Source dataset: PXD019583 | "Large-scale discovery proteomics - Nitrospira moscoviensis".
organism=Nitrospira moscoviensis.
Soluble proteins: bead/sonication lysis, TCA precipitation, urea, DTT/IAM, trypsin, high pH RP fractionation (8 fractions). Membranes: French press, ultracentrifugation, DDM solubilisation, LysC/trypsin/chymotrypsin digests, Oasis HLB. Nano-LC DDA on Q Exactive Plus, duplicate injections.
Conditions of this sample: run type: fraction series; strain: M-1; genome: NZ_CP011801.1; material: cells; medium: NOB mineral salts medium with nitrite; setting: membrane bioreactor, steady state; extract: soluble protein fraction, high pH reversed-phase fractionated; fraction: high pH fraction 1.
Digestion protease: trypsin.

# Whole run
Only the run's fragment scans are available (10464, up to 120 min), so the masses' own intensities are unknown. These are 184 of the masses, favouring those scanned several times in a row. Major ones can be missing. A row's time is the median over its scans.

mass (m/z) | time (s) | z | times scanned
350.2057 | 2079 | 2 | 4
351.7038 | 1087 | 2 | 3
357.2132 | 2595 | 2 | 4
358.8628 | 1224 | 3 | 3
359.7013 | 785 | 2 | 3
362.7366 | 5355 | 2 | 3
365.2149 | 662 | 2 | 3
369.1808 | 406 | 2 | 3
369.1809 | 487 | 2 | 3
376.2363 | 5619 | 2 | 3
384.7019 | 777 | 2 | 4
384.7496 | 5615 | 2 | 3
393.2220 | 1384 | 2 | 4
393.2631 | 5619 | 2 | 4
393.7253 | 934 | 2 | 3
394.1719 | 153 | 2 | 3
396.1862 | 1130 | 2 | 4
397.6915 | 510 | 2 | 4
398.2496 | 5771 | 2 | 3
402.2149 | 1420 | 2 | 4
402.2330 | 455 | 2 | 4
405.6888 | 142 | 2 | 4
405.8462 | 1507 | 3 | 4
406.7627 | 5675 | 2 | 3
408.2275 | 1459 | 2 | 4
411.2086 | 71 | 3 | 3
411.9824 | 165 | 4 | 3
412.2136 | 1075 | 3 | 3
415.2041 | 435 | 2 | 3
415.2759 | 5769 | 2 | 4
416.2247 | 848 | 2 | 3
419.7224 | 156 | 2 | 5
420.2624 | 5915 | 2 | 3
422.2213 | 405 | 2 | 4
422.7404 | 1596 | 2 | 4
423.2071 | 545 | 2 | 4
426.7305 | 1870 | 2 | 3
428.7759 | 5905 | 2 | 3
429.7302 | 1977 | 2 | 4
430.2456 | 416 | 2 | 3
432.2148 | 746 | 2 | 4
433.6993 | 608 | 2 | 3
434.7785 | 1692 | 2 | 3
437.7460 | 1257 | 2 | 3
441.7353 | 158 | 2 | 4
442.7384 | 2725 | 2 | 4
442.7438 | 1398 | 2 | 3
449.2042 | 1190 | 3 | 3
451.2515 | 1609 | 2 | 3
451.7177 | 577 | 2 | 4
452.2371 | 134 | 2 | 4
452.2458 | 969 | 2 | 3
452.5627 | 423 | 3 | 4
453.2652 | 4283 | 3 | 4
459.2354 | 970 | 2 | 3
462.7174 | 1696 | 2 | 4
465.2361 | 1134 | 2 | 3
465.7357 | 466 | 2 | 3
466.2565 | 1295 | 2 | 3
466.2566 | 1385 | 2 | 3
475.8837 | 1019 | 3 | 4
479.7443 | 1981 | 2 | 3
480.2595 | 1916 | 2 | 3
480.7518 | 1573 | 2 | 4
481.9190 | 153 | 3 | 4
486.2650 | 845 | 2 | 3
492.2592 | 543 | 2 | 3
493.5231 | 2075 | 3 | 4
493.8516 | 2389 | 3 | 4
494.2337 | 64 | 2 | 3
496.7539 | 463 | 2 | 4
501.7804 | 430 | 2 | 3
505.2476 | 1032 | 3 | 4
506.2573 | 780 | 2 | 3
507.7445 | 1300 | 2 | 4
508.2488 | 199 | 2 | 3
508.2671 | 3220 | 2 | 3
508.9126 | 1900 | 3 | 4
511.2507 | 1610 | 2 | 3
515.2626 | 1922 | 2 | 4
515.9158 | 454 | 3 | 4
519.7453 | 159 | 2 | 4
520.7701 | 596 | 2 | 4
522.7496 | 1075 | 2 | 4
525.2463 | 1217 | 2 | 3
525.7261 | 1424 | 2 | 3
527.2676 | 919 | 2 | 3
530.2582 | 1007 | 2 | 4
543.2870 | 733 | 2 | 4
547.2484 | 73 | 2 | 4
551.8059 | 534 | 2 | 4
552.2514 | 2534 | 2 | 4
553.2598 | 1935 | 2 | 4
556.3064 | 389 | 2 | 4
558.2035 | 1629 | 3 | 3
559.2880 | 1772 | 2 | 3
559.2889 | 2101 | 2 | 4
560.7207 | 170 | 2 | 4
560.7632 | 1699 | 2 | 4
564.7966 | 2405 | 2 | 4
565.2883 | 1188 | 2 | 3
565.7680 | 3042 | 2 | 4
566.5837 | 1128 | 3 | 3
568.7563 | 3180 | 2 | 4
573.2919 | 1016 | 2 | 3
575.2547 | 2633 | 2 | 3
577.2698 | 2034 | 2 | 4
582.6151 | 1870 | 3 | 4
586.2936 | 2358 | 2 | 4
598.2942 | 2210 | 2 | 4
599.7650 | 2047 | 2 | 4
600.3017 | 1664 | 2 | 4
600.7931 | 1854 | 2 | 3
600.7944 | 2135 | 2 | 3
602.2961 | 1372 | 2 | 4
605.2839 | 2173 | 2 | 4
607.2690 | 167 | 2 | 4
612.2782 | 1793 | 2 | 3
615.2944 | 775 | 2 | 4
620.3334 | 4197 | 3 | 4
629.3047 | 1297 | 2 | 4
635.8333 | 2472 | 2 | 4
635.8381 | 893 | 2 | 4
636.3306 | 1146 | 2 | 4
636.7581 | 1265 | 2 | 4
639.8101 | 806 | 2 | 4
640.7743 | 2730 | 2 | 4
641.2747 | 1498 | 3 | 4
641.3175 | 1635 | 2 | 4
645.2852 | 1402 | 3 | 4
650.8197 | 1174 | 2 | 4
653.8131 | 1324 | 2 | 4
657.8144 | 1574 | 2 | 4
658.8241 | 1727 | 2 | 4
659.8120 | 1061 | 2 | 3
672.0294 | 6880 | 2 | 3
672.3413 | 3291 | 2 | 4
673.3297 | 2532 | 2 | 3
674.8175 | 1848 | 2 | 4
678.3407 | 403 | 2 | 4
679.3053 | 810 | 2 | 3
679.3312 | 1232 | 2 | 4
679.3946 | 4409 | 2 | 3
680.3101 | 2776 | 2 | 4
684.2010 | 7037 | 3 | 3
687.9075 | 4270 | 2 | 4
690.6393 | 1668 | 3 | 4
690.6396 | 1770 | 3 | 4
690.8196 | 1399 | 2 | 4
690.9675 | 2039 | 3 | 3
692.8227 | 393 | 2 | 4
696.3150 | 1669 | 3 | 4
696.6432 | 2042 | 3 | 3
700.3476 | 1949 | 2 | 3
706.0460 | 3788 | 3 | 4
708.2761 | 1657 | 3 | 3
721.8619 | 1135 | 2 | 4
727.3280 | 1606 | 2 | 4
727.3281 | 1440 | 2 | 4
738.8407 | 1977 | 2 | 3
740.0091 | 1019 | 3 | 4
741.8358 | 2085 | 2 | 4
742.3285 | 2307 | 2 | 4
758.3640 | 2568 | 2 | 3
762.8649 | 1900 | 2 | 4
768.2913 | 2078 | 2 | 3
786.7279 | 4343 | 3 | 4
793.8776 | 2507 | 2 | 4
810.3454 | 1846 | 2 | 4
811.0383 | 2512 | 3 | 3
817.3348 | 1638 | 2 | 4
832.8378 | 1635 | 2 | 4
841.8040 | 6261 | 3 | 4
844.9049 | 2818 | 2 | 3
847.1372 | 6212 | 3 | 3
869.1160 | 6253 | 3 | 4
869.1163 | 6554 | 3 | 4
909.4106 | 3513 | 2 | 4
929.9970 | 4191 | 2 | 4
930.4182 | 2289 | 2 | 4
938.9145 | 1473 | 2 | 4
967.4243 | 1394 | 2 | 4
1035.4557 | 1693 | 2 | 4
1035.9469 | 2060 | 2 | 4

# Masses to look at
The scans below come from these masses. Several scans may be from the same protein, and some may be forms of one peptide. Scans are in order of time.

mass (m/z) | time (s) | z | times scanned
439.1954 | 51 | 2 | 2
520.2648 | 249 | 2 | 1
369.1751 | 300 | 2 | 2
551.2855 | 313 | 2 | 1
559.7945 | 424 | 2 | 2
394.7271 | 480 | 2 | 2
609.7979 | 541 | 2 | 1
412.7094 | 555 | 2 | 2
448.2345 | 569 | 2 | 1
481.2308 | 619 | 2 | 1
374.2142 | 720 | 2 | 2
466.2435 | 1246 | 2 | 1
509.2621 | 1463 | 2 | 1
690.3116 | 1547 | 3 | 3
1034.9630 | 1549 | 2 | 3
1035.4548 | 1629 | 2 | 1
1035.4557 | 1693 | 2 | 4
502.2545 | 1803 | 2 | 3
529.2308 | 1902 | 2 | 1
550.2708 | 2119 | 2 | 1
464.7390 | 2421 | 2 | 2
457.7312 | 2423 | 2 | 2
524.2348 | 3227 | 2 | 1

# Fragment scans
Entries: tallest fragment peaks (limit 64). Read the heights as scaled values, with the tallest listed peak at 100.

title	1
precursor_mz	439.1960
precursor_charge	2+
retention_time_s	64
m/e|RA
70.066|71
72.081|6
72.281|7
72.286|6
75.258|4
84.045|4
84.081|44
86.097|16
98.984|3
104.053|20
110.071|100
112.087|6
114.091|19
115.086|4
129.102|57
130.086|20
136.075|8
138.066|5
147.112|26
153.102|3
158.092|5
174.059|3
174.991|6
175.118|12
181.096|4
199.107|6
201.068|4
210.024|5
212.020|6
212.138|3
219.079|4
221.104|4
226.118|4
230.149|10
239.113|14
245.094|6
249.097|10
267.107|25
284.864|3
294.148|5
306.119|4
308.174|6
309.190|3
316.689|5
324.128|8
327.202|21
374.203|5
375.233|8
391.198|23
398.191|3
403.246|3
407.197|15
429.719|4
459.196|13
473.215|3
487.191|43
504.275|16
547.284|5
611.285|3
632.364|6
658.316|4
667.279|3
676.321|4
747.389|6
Ranking: {"HEGYPM(+15.99)K": "99%"}
Source protein: Uncharacterized protein (NITMOv2_0568, A0A0K2G824)
Peak identities:
110.07 → imm H
70.07 → imm P
129.10 → y1-18
84.08 → imm K-17
487.19 → b4
147.11 → y1
267.11 → b2
391.20 → y3
327.20 → y3-64
130.09 → y1-17
104.05 → imm M
407.20 → precursor-64^2
239.11 → a2
459.20 → a4
249.10 → b2-18
230.15 → y2-64
324.13 → b3
136.08 → imm Y
245.09 → int(PM(+15.99))
294.15 → y2
547.28 → y5-64
84.05 → imm E-18
306.12 → b3-18
667.28 → b6-64
611.29 → y5

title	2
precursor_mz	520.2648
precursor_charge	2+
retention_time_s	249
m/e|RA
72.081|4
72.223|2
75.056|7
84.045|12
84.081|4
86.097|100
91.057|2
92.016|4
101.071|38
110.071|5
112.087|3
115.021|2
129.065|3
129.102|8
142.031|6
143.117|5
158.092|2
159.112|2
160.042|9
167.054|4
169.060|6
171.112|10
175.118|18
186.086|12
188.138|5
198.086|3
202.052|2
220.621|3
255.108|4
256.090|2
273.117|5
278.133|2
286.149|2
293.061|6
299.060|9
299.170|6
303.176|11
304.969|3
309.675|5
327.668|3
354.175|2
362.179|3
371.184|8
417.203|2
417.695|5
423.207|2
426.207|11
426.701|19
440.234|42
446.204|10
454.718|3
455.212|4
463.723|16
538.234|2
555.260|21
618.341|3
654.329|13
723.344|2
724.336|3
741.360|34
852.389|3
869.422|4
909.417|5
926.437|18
Ranking: {"IGQSVDHQR": "99%"}
Source protein: Ribonuclease G (rng, A0A0K2G8M1)
Peak identities:
86.10 → imm L/I
440.23 → y3
101.07 → imm Q
741.36 → y6
555.26 → y4
426.70 → y7-17^2
175.12 → y1
926.44 → y8
463.72 → y8^2
654.33 → y5
186.09 → int(GQ)
84.05 → imm Q-17
426.21 → y7-18^2
303.18 → y2
171.11 → b2
371.18 → y6^2
299.17 → b3
143.12 → a2
273.12 → int(GQS)
909.42 → y8-17
110.07 → imm H
455.21 → y8-17^2
72.08 → imm V
255.11 → int(GQS-18)
869.42 → y7
724.34 → y6-17
362.18 → y6-18^2
112.09 → imm R-17
852.39 → y7-17
454.72 → y8-18^2
327.67 → y5^2
158.09 → y1-17
723.34 → y6-18
423.21 → y3-17
278.13 → y4^2
538.23 → y4-17
286.15 → y2-17

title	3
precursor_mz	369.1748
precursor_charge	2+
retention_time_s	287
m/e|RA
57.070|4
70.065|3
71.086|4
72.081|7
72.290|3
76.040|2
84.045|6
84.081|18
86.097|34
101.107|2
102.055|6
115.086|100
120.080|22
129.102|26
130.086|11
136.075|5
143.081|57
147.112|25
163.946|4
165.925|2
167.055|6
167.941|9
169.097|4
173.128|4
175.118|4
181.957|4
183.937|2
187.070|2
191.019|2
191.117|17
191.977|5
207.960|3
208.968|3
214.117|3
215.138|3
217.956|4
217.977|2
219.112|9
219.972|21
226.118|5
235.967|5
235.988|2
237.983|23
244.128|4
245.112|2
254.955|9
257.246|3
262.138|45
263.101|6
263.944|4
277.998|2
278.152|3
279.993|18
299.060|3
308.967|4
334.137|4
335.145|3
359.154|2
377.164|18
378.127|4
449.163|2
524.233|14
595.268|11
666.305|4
Ranking: {"AAAFDDK": "99%"}
Source protein: Uncharacterized protein (NITMOv2_0568, A0A0K2G824)
Peak identities:
115.09 → a2
143.08 → b2
262.14 → y2
129.10 → y1-18
147.11 → y1
120.08 → imm F
84.08 → imm K-17
377.16 → y3
191.12 → int(AF-28)
524.23 → y4
130.09 → y1-17
595.27 → y5
219.11 → int(AF)
263.10 → int(FD)
334.14 → int(AFD)
378.13 → int(FDD)
244.13 → y2-18
666.31 → y6
214.12 → b3
359.15 → y3-18
449.16 → int(AFDD)
101.11 → imm K
245.11 → y2-17

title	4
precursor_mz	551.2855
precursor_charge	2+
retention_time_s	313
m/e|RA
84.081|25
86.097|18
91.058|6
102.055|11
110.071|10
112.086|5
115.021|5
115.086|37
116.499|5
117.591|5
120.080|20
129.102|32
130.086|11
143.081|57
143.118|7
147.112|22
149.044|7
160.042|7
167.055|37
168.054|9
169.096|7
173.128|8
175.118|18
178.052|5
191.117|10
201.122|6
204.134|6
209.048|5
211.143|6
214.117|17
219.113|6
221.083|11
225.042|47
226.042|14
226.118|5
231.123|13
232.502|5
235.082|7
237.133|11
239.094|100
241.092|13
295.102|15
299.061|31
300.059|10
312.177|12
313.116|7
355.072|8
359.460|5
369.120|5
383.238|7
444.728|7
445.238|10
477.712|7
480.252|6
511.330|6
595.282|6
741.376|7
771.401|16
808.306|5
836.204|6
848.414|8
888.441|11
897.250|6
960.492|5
Compared with scan 3, this peptide measures about 364.22 Da heavier. Recurring here: scan 3's b2, b3 and y1. Shifted by that mass: that scan's y3 to 741.38 (y6 here), y4 to 888.44 (y7 here).
Ranking: {"AAAFDDKHVK": "99%"}
Source protein: Uncharacterized protein (NITMOv2_0568, A0A0K2G824)
Peak identities:
143.08 → b2
115.09 → a2
129.10 → y1-18
84.08 → imm K-17
147.11 → y1
120.08 → imm F
214.12 → b3
130.09 → y1-17
888.44 → y7
110.07 → imm H
444.73 → y7^2
741.38 → y6
383.24 → y3
511.33 → y4
480.25 → y8^2

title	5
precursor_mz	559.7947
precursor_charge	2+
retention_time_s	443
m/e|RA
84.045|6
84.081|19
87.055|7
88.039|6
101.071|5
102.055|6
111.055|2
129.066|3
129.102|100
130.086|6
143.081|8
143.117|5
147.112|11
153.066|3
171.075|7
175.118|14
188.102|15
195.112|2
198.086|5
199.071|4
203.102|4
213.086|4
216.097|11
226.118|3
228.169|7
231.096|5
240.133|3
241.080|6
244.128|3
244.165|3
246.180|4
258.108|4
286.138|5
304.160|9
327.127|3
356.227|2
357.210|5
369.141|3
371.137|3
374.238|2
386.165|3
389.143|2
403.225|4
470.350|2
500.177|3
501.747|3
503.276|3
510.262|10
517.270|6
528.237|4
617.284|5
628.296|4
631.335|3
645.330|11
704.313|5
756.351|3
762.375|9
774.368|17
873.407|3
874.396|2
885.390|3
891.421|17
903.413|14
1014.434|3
Ranking: {"VKEMQEQVK": "99%"}
Source protein: Uncharacterized protein (NITMOv2_0848, A0A0K2G8J3)
Peak identities:
129.10 → y1-18
84.08 → imm K-17
891.42 → y7
147.11 → y1
510.26 → y8^2
762.38 → y6
228.17 → b2
84.05 → imm E-18
102.06 → imm E
130.09 → y1-17
357.21 → b3
101.07 → imm Q
246.18 → y2
503.28 → y4
501.75 → y8-17^2
631.34 → y5
873.41 → b7
374.24 → y3
356.23 → y3-18
874.40 → y7-17
Probably co-isolated: NTEEQNVER, 2+, precursor 559.75. Ions: y1 175.12, b2 216.10, y2 304.16, y3 403.23, y4 517.27, y5 645.33, y6 774.37, y7 903.41

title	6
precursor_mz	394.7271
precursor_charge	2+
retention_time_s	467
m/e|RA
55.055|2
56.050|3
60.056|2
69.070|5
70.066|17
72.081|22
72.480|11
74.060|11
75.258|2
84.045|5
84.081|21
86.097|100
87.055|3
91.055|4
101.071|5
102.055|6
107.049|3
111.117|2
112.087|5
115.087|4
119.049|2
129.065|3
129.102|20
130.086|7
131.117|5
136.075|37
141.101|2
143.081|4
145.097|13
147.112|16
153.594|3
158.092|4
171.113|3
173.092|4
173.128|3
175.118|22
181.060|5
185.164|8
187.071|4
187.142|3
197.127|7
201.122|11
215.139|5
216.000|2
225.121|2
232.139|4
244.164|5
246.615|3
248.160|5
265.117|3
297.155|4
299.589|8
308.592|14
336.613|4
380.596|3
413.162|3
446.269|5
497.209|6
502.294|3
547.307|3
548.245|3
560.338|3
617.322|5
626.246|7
Ranking: no reliable match

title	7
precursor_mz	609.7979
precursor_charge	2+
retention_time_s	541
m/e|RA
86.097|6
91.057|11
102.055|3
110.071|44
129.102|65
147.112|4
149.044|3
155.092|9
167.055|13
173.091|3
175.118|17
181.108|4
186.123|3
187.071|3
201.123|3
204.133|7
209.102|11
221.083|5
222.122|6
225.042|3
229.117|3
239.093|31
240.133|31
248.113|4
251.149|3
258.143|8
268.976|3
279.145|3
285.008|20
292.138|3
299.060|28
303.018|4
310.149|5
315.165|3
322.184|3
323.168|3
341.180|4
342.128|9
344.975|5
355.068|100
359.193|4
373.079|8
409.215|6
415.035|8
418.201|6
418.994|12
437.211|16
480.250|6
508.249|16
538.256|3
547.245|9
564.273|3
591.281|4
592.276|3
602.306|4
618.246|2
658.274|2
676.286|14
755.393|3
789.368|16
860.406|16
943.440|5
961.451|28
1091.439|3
Ranking: {"EKTALEEQDR": "99%"}
Source protein: Uncharacterized protein (NITMOv2_0848, A0A0K2G8J3)
Peak identities:
240.13 → b2-18
961.45 → y8
175.12 → y1
789.37 → y6
860.41 → y7
676.29 → y5
547.25 → y4
258.14 → b2
418.20 → y3
86.10 → imm L/I
943.44 → y8-18
341.18 → b3-18
359.19 → b3
102.06 → a1
658.27 → y5-18

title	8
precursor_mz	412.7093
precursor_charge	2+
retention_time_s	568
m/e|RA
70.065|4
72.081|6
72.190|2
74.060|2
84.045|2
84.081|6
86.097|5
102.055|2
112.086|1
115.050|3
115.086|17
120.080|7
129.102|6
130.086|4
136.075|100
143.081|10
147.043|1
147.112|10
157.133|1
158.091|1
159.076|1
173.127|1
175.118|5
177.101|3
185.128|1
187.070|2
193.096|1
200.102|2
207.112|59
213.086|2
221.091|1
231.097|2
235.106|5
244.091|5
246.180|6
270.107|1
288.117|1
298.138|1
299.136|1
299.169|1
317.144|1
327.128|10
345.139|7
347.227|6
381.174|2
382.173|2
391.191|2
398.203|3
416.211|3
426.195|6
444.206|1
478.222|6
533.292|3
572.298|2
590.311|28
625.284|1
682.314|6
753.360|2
Ranking: {"AYGGETVK": "98%"}
Source protein: Large ribosomal subunit protein bL27 (rpmA, A0A0K2G8Y6)
Peak identities:
136.08 → imm Y
207.11 → a2
590.31 → y6
147.11 → y1
345.14 → int(GGET)
246.18 → y2
129.10 → y1-18
72.08 → imm V
84.08 → imm K-17
347.23 → y3
235.11 → b2
244.09 → int(GGE)
130.09 → y1-17
533.29 → y5
115.05 → int(GG)
231.10 → int(ET)
572.30 → y6-18
187.07 → int(GE)
84.05 → imm E-18
213.09 → int(ET-18)
102.06 → imm E
74.06 → imm T
221.09 → int(YG)
270.11 → int(GET-18)
159.08 → int(GE-28)
288.12 → int(GET)
193.10 → int(YG-28)

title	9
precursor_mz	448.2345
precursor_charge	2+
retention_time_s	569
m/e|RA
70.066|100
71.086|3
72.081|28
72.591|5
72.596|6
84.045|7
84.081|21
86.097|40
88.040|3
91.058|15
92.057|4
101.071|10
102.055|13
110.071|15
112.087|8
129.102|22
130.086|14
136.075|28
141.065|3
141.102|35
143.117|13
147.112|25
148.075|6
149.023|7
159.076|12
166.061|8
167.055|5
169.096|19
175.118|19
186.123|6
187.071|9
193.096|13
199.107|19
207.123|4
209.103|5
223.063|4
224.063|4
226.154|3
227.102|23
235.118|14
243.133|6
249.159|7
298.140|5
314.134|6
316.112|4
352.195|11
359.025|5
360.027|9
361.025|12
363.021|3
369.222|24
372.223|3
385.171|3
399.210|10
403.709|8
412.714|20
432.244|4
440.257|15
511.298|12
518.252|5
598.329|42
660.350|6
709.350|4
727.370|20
Ranking: {"APESAAPPR": "99%"}
Source protein: Acetyl-coenzyme A carboxylase carboxyl transferase subunit beta (accD, A0A0K2GA92)
Peak identities:
70.07 → imm P
598.33 → y6
141.10 → a2
369.22 → y3
412.71 → y8^2
727.37 → y7
175.12 → y1
169.10 → b2
440.26 → y4
102.06 → imm E
511.30 → y5
352.20 → y3-17
112.09 → imm R-17
403.71 → y8-18^2
84.05 → imm E-18
314.13 → int(PES)
298.14 → b3
385.17 → b4

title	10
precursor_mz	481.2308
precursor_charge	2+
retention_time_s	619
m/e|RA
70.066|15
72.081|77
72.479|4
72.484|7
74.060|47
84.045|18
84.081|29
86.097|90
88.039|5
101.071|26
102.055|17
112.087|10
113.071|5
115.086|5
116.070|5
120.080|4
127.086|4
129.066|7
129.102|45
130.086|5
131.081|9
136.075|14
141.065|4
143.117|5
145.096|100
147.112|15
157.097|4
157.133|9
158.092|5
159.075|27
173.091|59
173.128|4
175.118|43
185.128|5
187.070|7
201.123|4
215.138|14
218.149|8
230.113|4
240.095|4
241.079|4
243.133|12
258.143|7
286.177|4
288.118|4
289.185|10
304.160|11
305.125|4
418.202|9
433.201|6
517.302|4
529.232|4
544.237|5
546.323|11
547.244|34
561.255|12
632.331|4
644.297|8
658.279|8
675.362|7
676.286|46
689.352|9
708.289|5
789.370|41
Relative to scan 7, the neutral mass is about 257.13 Da lighter. Recurring here: that scan's y1, y3, y4, y5 and y6.
Ranking: {"TALEEQDR": "99%"}
Source protein: Uncharacterized protein (NITMOv2_0848, A0A0K2G8J3)
Peak identities:
145.10 → a2
86.10 → imm L/I
173.09 → b2
74.06 → a1
676.29 → y5
175.12 → y1
789.37 → y6
547.24 → y4
101.07 → imm Q
84.05 → imm E-18
102.06 → imm E
215.14 → int(LE-28)
243.13 → int(LE)
112.09 → imm R-17
418.20 → y3
157.13 → int(AL-28)
658.28 → y5-18
158.09 → y1-17
88.04 → imm D
185.13 → int(AL)
286.18 → b3
529.23 → y4-18
Probably co-isolated: TGEEGSIAAK, 2+, precursor 481.74. Ions: y1 147.11, b2 159.08, y2 218.15, b3 288.12, y3 289.19, y6 546.32, y7 675.36

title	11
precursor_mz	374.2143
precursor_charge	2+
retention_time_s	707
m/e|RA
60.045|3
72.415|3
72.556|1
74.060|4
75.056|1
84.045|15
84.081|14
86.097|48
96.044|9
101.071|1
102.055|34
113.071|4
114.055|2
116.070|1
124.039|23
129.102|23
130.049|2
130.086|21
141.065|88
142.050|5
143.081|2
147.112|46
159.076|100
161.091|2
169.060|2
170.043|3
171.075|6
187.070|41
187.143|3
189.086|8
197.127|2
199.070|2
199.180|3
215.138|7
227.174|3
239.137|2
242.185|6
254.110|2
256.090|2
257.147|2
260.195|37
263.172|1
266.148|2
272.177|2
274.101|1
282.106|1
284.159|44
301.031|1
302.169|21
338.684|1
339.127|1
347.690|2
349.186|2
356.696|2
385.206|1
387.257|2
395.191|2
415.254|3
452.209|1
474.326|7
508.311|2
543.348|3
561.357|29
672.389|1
Ranking: {"GESTLLK": "35%"}
Source protein: Uncharacterized protein (NITMOv2_0568, A0A0K2G824), if the peptide is right
Peak identities:
159.08 → a2
86.10 → imm L/I
147.11 → y1
284.16 → int(STL-18)
187.07 → b2
260.20 → y2
102.06 → imm E
561.36 → y5
129.10 → y1-18
302.17 → int(STL)
130.09 → y1-17
84.05 → imm E-18
84.08 → imm K-17
189.09 → int(ST)
215.14 → int(TL)
474.33 → y4
242.19 → y2-18
171.08 → int(ST-18)
74.06 → imm T
415.25 → int(STLL)
187.14 → int(TL-28)
199.18 → int(LL-28)
227.17 → int(LL)
543.35 → y5-18
60.05 → imm S
272.18 → y5-18^2
161.09 → int(ST-28)
197.13 → int(TL-18)
169.06 → b2-18
256.09 → b3-18
672.39 → y6-18
274.10 → b3

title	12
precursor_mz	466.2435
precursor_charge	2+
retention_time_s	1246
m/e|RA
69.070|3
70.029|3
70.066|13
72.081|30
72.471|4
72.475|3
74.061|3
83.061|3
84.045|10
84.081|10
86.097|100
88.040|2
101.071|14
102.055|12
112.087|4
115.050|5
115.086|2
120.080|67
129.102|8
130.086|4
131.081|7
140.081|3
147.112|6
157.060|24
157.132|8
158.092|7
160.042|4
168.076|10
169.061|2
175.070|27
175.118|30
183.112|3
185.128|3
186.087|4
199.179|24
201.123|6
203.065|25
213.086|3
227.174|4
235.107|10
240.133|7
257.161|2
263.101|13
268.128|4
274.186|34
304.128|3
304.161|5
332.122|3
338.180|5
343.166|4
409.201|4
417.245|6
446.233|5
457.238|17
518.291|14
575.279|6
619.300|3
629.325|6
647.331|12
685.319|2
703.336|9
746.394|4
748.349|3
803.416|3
Ranking: {"QGVETLER": "99%"}
Source protein: Ribonuclease G (rng, A0A0K2G8M1)
Peak identities:
86.10 → imm L/I
175.12 → y1
72.08 → imm V
457.24 → precursor-18^2
101.07 → a1
518.29 → y4
647.33 → y5
102.06 → imm E
84.05 → imm E-18
168.08 → b2-18
158.09 → a2
417.25 → y3
629.33 → y5-18
304.16 → y2
186.09 → b2
746.39 → y6
112.09 → imm R-17
268.13 → b3-17
803.42 → y7
74.06 → imm T
257.16 → a3
169.06 → b2-17

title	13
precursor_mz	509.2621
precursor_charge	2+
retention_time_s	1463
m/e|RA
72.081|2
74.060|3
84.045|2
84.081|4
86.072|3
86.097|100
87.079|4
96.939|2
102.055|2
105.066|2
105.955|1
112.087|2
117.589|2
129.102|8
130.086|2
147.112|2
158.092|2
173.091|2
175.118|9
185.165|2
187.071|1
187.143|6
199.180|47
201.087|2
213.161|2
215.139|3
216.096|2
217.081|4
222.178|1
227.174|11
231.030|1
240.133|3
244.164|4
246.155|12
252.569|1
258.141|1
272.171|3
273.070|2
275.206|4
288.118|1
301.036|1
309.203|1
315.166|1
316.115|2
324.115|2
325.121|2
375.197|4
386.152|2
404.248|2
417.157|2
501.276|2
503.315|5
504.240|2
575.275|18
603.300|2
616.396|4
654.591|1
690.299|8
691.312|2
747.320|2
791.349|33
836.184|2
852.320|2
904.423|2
Ranking: {"LITDAEEAR": "99%"}
Source protein: Dihydrolipoyl dehydrogenase (lpd, A0A0K2GHL2)
Peak identities:
86.10 → imm L/I
199.18 → a2
791.35 → y7
575.28 → y5
246.16 → y2
227.17 → b2
175.12 → y1
690.30 → y6
187.14 → int(IT-28)
375.20 → y3
217.08 → int(TD)
74.06 → imm T
215.14 → int(IT)
504.24 → y4
201.09 → int(AE)
417.16 → int(TDAE)
84.05 → imm E-18
112.09 → imm R-17
102.06 → imm E
158.09 → y1-17
316.12 → int(DAE)
173.09 → int(AE-28)
288.12 → int(TDA)
187.07 → int(DA)

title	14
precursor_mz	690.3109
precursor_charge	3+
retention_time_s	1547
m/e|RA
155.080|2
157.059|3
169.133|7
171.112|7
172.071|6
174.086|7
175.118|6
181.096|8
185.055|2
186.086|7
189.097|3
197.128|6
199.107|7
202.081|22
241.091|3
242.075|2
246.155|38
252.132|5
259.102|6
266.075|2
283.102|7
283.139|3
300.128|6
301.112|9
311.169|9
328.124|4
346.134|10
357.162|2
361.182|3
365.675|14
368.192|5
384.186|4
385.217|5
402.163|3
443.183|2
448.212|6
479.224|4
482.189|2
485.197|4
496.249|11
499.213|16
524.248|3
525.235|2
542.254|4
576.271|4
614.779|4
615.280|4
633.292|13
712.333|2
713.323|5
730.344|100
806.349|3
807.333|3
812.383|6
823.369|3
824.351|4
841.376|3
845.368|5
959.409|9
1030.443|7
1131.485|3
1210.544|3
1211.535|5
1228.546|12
Ranking: {"NSGSPVNGQPTANDPGQSDAR": "99%"}
Source protein: Uncharacterized protein (NITMOv2_0568, A0A0K2G824)
Peak identities:
730.34 → y7
246.16 → y2
202.08 → b2
499.21 → int(PTAND)
365.68 → y7^2
633.29 → y6
1228.55 → y12
496.25 → int(PVNGQ)
346.13 → b4
311.17 → int(PVN)
301.11 → int(AND)
959.41 → y9
181.10 → y3^2
1030.44 → y10
174.09 → a2
171.11 → int(PT-28)
169.13 → int(PV-28)
199.11 → int(PT)
186.09 → int(GQ)
448.21 → y4
300.13 → int(NGQ)
197.13 → int(PV)
175.12 → y1
172.07 → int(NG)
259.10 → b3
713.32 → b8
1211.54 → y12-17
845.37 → y8
368.19 → int(PVNG)
824.35 → b9-17
615.28 → y6-18
614.78 → y12^2
576.27 → y5
384.19 → int(GQPT)
542.25 → b6
485.20 → int(PGQSD)
328.12 → b4-18
283.14 → int(GQP)
1131.49 → y11
823.37 → b9-18
841.38 → b9
1210.54 → y12-18
241.09 → b3-18
524.25 → b6-18
361.18 → y3
402.16 → int(TAND)
242.08 → b3-17
155.08 → int(PG)
185.06 → b2-17
712.33 → y7-18
357.16 → y7-17^2
443.18 → b5

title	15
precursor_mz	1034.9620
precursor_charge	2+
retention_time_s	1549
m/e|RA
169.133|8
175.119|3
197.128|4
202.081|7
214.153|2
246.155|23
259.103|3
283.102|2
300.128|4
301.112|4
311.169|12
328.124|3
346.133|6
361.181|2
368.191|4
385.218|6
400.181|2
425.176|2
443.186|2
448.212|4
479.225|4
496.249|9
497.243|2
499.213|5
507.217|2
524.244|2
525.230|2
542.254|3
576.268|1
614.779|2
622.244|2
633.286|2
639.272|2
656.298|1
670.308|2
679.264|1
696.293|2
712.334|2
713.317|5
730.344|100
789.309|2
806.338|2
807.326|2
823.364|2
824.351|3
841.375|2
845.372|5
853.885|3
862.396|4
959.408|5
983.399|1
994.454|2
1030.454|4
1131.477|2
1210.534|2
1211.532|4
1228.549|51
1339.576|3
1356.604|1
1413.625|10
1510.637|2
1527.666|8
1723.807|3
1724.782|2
The same neutral mass as scan 14, at another charge and at about the same time. Recurring here: that scan's y5, y6, y7, y8, y9, y10, y12 and y12^2.
Ranking: {"NSGSPVNGQPTANDPGQSDAR": "99%"}
Source protein: Uncharacterized protein (NITMOv2_0568, A0A0K2G824)
Peak identities:
730.34 → y7
1228.55 → y12
246.16 → y2
311.17 → int(PVN)
1413.63 → y14
496.25 → int(PVNGQ)
1527.67 → y15
169.13 → int(PV-28)
202.08 → b2
346.13 → b4
845.37 → y8
713.32 → b8
499.21 → int(PTAND)
959.41 → y9
368.19 → int(PVNG)
300.13 → int(NGQ)
197.13 → int(PV)
862.40 → y17^2
448.21 → y4
1211.53 → y12-17
1030.45 → y10
301.11 → int(AND)
1723.81 → y17
328.12 → b4-18
175.12 → y1
259.10 → b3
542.25 → b6
1339.58 → b14
824.35 → b9-17
853.89 → y17-17^2
712.33 → y7-18
841.38 → b9
524.24 → b6-18
361.18 → y3
823.36 → b9-18
633.29 → y6
525.23 → b6-17
443.19 → b5
1510.64 → y15-17
507.22 → y10-17^2
639.27 → b7-17
614.78 → y12^2
425.18 → b5-18
1210.53 → y12-18
696.29 → b8-17
1356.60 → y13
656.30 → b7
576.27 → y5

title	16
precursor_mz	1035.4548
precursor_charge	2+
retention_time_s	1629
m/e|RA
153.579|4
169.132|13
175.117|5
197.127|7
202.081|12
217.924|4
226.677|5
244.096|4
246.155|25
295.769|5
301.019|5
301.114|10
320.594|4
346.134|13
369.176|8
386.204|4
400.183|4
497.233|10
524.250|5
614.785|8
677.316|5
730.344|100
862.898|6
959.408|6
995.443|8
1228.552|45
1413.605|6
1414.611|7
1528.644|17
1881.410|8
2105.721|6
Relative to scan 14, this peptide measures about 0.98 Da heavier. Recurring here: that scan's b2, b4, y1, y2, y7, y9, y12 and y12^2.
Ranking: {"NSGSPVN(+0.98)GQPTANDPGQSDAR": "75%", "NSGSPVNGQ(+0.98)PTANDPGQSDAR": "15%"}
Source protein: Uncharacterized protein (NITMOv2_0568, A0A0K2G824)
Peak identities, taking the likeliest candidate:
730.34 → y7
1228.55 → y12
246.16 → y2
1528.64 → y15
346.13 → b4
169.13 → int(PV-28)
202.08 → b2
497.23 → int(PVN(+0.98)GQ)
301.11 → int(N(+0.98)GQ)
614.79 → y12^2
369.18 → int(PVN(+0.98)G)
1414.61 → y14 13C
197.13 → int(PV)
959.41 → y9
1413.61 → y14
862.90 → y17^2
175.12 → y1
524.25 → b6-18
400.18 → int(VN(+0.98)GQ)

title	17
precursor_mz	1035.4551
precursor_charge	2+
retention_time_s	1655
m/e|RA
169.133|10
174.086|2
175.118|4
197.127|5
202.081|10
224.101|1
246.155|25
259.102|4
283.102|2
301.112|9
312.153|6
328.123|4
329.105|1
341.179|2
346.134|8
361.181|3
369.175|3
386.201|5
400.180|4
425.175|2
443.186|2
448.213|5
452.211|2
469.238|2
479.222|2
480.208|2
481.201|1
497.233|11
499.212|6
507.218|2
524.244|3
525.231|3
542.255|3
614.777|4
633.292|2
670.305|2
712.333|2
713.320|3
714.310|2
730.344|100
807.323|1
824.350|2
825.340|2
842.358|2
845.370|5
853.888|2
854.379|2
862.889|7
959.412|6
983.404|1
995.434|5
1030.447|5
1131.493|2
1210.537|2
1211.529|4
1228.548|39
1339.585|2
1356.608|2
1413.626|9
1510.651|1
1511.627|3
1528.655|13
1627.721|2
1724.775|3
Compared with scan 14, this peptide measures about 0.98 Da heavier. Shared peaks include scan 14's y6, y7, y8, y9, y10, y11, y12 and y12^2. Moved by the same mass: that scan's b9 to 842.36.
Ranking: {"NSGSPVN(+0.98)GQPTANDPGQSDAR": "99%"}
Source protein: Uncharacterized protein (NITMOv2_0568, A0A0K2G824)
Peak identities:
730.34 → y7
1228.55 → y12
246.16 → y2
1528.66 → y15
497.23 → int(PVN(+0.98)GQ)
169.13 → int(PV-28)
202.08 → b2
1413.63 → y14
301.11 → int(N(+0.98)GQ)
346.13 → b4
862.89 → y17^2
499.21 → int(PTAND)
312.15 → int(PVN(+0.98))
959.41 → y9
1030.45 → y10
845.37 → y8
197.13 → int(PV)
448.21 → y4
614.78 → y12^2
175.12 → y1
259.10 → b3
328.12 → b4-18
1211.53 → y12-17
400.18 → int(VN(+0.98)GQ)
713.32 → y7-17
1724.78 → y17
369.18 → int(PVN(+0.98)G)
542.26 → b6
525.23 → b6-17
361.18 → y3
524.24 → b6-18
1511.63 → y15-17
1131.49 → y11
1339.59 → y13-17
842.36 → b9
633.29 → y6
825.34 → b9-17
1210.54 → y12-18
507.22 → y10-17^2
824.35 → b9-18
712.33 → y7-18
1356.61 → y13
174.09 → a2
854.38 → y17-17^2
443.19 → b5
341.18 → int(GSPV)
1627.72 → y16
425.18 → b5-18
853.89 → y17-18^2
329.11 → b4-17
1510.65 → y15-18

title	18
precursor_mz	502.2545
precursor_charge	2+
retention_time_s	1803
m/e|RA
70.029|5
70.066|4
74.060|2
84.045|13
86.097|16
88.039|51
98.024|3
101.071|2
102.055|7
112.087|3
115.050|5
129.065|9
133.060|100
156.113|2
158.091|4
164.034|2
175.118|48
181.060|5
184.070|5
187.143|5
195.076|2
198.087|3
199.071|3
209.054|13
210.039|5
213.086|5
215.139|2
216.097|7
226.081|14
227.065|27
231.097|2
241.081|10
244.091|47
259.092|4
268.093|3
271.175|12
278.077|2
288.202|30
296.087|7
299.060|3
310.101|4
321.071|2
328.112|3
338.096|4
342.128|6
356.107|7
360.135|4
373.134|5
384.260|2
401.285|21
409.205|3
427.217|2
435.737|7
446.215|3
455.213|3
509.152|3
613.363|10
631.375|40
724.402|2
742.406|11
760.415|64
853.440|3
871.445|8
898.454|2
Ranking: {"DQEETILR": "99%"}
Source protein: Ribonuclease G (rng, A0A0K2G8M1)
Peak identities:
760.42 → y6
88.04 → a1
175.12 → y1
244.09 → b2
631.38 → y5
288.20 → y2
227.07 → b2-17
401.29 → y3
86.10 → imm L/I
226.08 → b2-18
84.05 → imm E-18
271.18 → y2-17
742.41 → y6-18
613.36 → y5-18
241.08 → int(EE-18)
871.45 → y7-17
102.06 → imm E
435.74 → y7-18^2
216.10 → a2
356.11 → b3-17
342.13 → int(EET-18)
373.13 → b3
213.09 → int(ET-18)
187.14 → int(TI-28)
360.14 → int(EET)
158.09 → y1-17
259.09 → int(EE)
112.09 → imm R-17
384.26 → y3-17
215.14 → int(TI)
74.06 → imm T
101.07 → imm Q
231.10 → int(ET)

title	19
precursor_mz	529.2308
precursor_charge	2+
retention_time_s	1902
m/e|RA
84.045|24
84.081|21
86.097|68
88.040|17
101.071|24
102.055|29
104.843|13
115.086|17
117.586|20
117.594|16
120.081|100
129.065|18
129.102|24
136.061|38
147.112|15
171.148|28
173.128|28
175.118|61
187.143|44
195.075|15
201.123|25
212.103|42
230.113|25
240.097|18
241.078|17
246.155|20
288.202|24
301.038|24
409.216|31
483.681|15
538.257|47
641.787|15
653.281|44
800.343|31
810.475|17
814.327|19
Ranking: {"QEFDEYAR": "99%"}
Source protein: Putative SAM-dependent methyltransferase (NITMOv2_3376, A0A0K2GFN0)
Peak identities:
120.08 → imm F
175.12 → y1
538.26 → y4
653.28 → y5
409.22 → y3
800.34 → y6
102.06 → imm E
230.11 → a2
101.07 → a1
84.05 → imm E-18
246.16 → y2
240.10 → b2-18
241.08 → b2-17
88.04 → imm D

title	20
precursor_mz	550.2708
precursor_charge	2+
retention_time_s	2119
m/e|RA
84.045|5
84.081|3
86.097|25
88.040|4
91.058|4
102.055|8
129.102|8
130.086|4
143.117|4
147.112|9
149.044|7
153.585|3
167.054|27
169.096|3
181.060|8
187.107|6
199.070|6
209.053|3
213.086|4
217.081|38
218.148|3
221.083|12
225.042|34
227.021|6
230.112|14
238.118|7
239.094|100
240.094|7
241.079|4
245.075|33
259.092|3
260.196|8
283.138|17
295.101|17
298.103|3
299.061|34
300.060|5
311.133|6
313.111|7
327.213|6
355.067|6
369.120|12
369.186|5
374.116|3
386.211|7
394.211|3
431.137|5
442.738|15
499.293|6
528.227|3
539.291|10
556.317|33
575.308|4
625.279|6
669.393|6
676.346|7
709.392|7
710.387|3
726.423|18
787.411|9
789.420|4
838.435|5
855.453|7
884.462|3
Ranking: {"DEEGLGIRPN": "99%"}
Source protein: Iron(III) dicitrate transport protein FecA (fecA, A0A0K2G9R9)
Peak identities:
217.08 → a2
556.32 → y5
245.08 → b2
86.10 → imm L/I
726.42 → y7
230.11 → y2
539.29 → y5-17
102.06 → imm E
855.45 → y8
386.21 → y3
709.39 → y7-17
327.21 → int(GIR)
499.29 → y4
669.39 → y6
838.44 → y8-17
84.05 → imm E-18
431.14 → b4
369.19 → y3-17
213.09 → y2-17
88.04 → a1
374.12 → b3

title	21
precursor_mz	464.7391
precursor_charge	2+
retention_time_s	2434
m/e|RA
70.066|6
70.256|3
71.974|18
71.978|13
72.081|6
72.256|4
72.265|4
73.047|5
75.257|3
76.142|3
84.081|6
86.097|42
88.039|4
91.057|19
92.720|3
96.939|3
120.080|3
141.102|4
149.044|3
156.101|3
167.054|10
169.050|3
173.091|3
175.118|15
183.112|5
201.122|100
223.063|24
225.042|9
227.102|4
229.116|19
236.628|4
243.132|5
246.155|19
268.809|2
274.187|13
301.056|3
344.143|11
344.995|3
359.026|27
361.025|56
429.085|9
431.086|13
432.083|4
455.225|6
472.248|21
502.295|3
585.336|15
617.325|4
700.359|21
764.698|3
Ranking: {"DIDLPEAR": "95%"}
Source protein: Diaminopimelate decarboxylase (NITMOv2_3385, A0A0K2GGN1)
Peak identities:
201.12 → a2
86.10 → imm L/I
700.36 → y6
472.25 → y4
246.16 → y2
229.12 → b2
175.12 → y1
585.34 → y5
344.14 → b3
455.23 → y4-17
70.07 → imm P
88.04 → a1
236.63 → y4^2
227.10 → int(PE)

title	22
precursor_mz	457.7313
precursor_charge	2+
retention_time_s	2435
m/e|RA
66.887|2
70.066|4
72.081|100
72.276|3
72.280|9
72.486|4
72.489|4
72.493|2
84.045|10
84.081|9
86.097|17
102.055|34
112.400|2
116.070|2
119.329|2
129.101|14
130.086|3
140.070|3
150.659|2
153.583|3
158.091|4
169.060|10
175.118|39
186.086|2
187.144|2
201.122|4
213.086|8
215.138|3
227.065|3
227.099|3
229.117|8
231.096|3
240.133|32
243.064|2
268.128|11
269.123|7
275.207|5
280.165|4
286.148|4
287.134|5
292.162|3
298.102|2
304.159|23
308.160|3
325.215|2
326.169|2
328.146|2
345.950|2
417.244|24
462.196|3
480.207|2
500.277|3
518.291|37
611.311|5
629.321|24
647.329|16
Compared with scan 12, this peptide measures about 17.02 Da lighter. Recurring here: that scan's y1, y2, y3, y4 and y5. Moved by the same mass: that scan's b2 to 169.06.
Ranking: {"(-17.03)-QGVETLER": "99%"}
Source protein: Ribonuclease G (rng, A0A0K2G8M1)
Peak identities:
72.08 → imm V
175.12 → y1
518.29 → y4
102.06 → imm E
240.13 → a3
629.32 → y5-18
417.24 → y3
304.16 → y2
86.10 → imm L/I
647.33 → y5
268.13 → b3
169.06 → b2
84.05 → a1
229.12 → int(VE)
213.09 → int(ET-18)
287.13 → y2-17
158.09 → y1-17
286.15 → y2-18
201.12 → int(VE-28)
231.10 → int(ET)
500.28 → y4-18
215.14 → int(TL)
187.14 → int(TL-28)
480.21 → b5-18

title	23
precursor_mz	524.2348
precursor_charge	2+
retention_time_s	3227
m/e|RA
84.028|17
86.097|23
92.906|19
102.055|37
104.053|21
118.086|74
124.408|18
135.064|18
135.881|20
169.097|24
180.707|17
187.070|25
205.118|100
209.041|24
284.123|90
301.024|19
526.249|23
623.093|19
Ranking: {"PADLEMGESV": "99%"}
Source protein: Uncharacterized protein (NITMOv2_0848, A0A0K2G8J3)
Peak identities:
205.12 → y2
284.12 → b3
118.09 → y1
102.06 → imm E
187.07 → int(AD)
169.10 → b2
526.25 → b5
86.10 → imm L/I
104.05 → imm M

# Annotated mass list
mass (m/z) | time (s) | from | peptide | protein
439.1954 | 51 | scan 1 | HEGYPM(+15.99)K | Uncharacterized protein (A0A0K2G824)
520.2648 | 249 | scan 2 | IGQSVDHQR | rng
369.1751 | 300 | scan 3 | AAAFDDK | Uncharacterized protein (A0A0K2G824)
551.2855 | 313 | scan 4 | AAAFDDKHVK | Uncharacterized protein (A0A0K2G824)
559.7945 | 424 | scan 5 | VKEMQEQVK | Uncharacterized protein (A0A0K2G8J3)
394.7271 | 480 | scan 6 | unassigned | -
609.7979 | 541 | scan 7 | EKTALEEQDR | Uncharacterized protein (A0A0K2G8J3)
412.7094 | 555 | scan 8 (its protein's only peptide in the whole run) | AYGGETVK | rpmA (rests on one peptide)
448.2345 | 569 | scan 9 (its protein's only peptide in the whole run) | APESAAPPR | accD (rests on one peptide)
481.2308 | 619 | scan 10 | TALEEQDR | Uncharacterized protein (A0A0K2G8J3)
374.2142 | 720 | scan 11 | GESTLLK (only a guess) | Uncharacterized protein (A0A0K2G824), if the peptide is right
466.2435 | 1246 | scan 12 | QGVETLER | rng
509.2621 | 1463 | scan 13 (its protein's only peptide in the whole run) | LITDAEEAR | lpd (rests on one peptide)
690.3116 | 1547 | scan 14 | NSGSPVNGQPTANDPGQSDAR | Uncharacterized protein (A0A0K2G824)
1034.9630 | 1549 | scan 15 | NSGSPVNGQPTANDPGQSDAR | Uncharacterized protein (A0A0K2G824)
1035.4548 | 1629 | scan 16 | NSGSPVN(+0.98)GQPTANDPGQSDAR (site uncertain) | Uncharacterized protein (A0A0K2G824)
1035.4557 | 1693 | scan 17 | NSGSPVN(+0.98)GQPTANDPGQSDAR | Uncharacterized protein (A0A0K2G824)
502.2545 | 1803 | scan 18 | DQEETILR | rng
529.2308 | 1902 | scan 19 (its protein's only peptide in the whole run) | QEFDEYAR | Putative SAM-dependent methyltransferase (A0A0K2GFN0) (rests on one peptide)
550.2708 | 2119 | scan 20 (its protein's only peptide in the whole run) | DEEGLGIRPN | fecA (rests on one peptide)
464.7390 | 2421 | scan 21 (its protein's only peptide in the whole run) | DIDLPEAR | Diaminopimelate decarboxylase (A0A0K2GGN1) (rests on one peptide)
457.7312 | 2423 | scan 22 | (-17.03)-QGVETLER | rng
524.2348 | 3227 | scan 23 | PADLEMGESV | Uncharacterized protein (A0A0K2G8J3)

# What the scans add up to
- Scans 1, 3, 4, 14, 15, 16 and 17: 4 peptides of Uncharacterized protein (NITMOv2_0568, A0A0K2G824). These scans cover residues 31-58 and 66-75 of its 122 residues. Scan 11 may belong here too.
- Scans 2, 12, 18 and 22: 3 peptides of Ribonuclease G (rng, A0A0K2G8M1). These scans cover residues 328-335, 444-452 and 471-478 of its 502 residues.
- Scans 5, 7, 10 and 23: 4 peptides of Uncharacterized protein (NITMOv2_0848, A0A0K2G8J3). These scans cover residues 125-133, 142-151 and 248-257 of its 257 residues.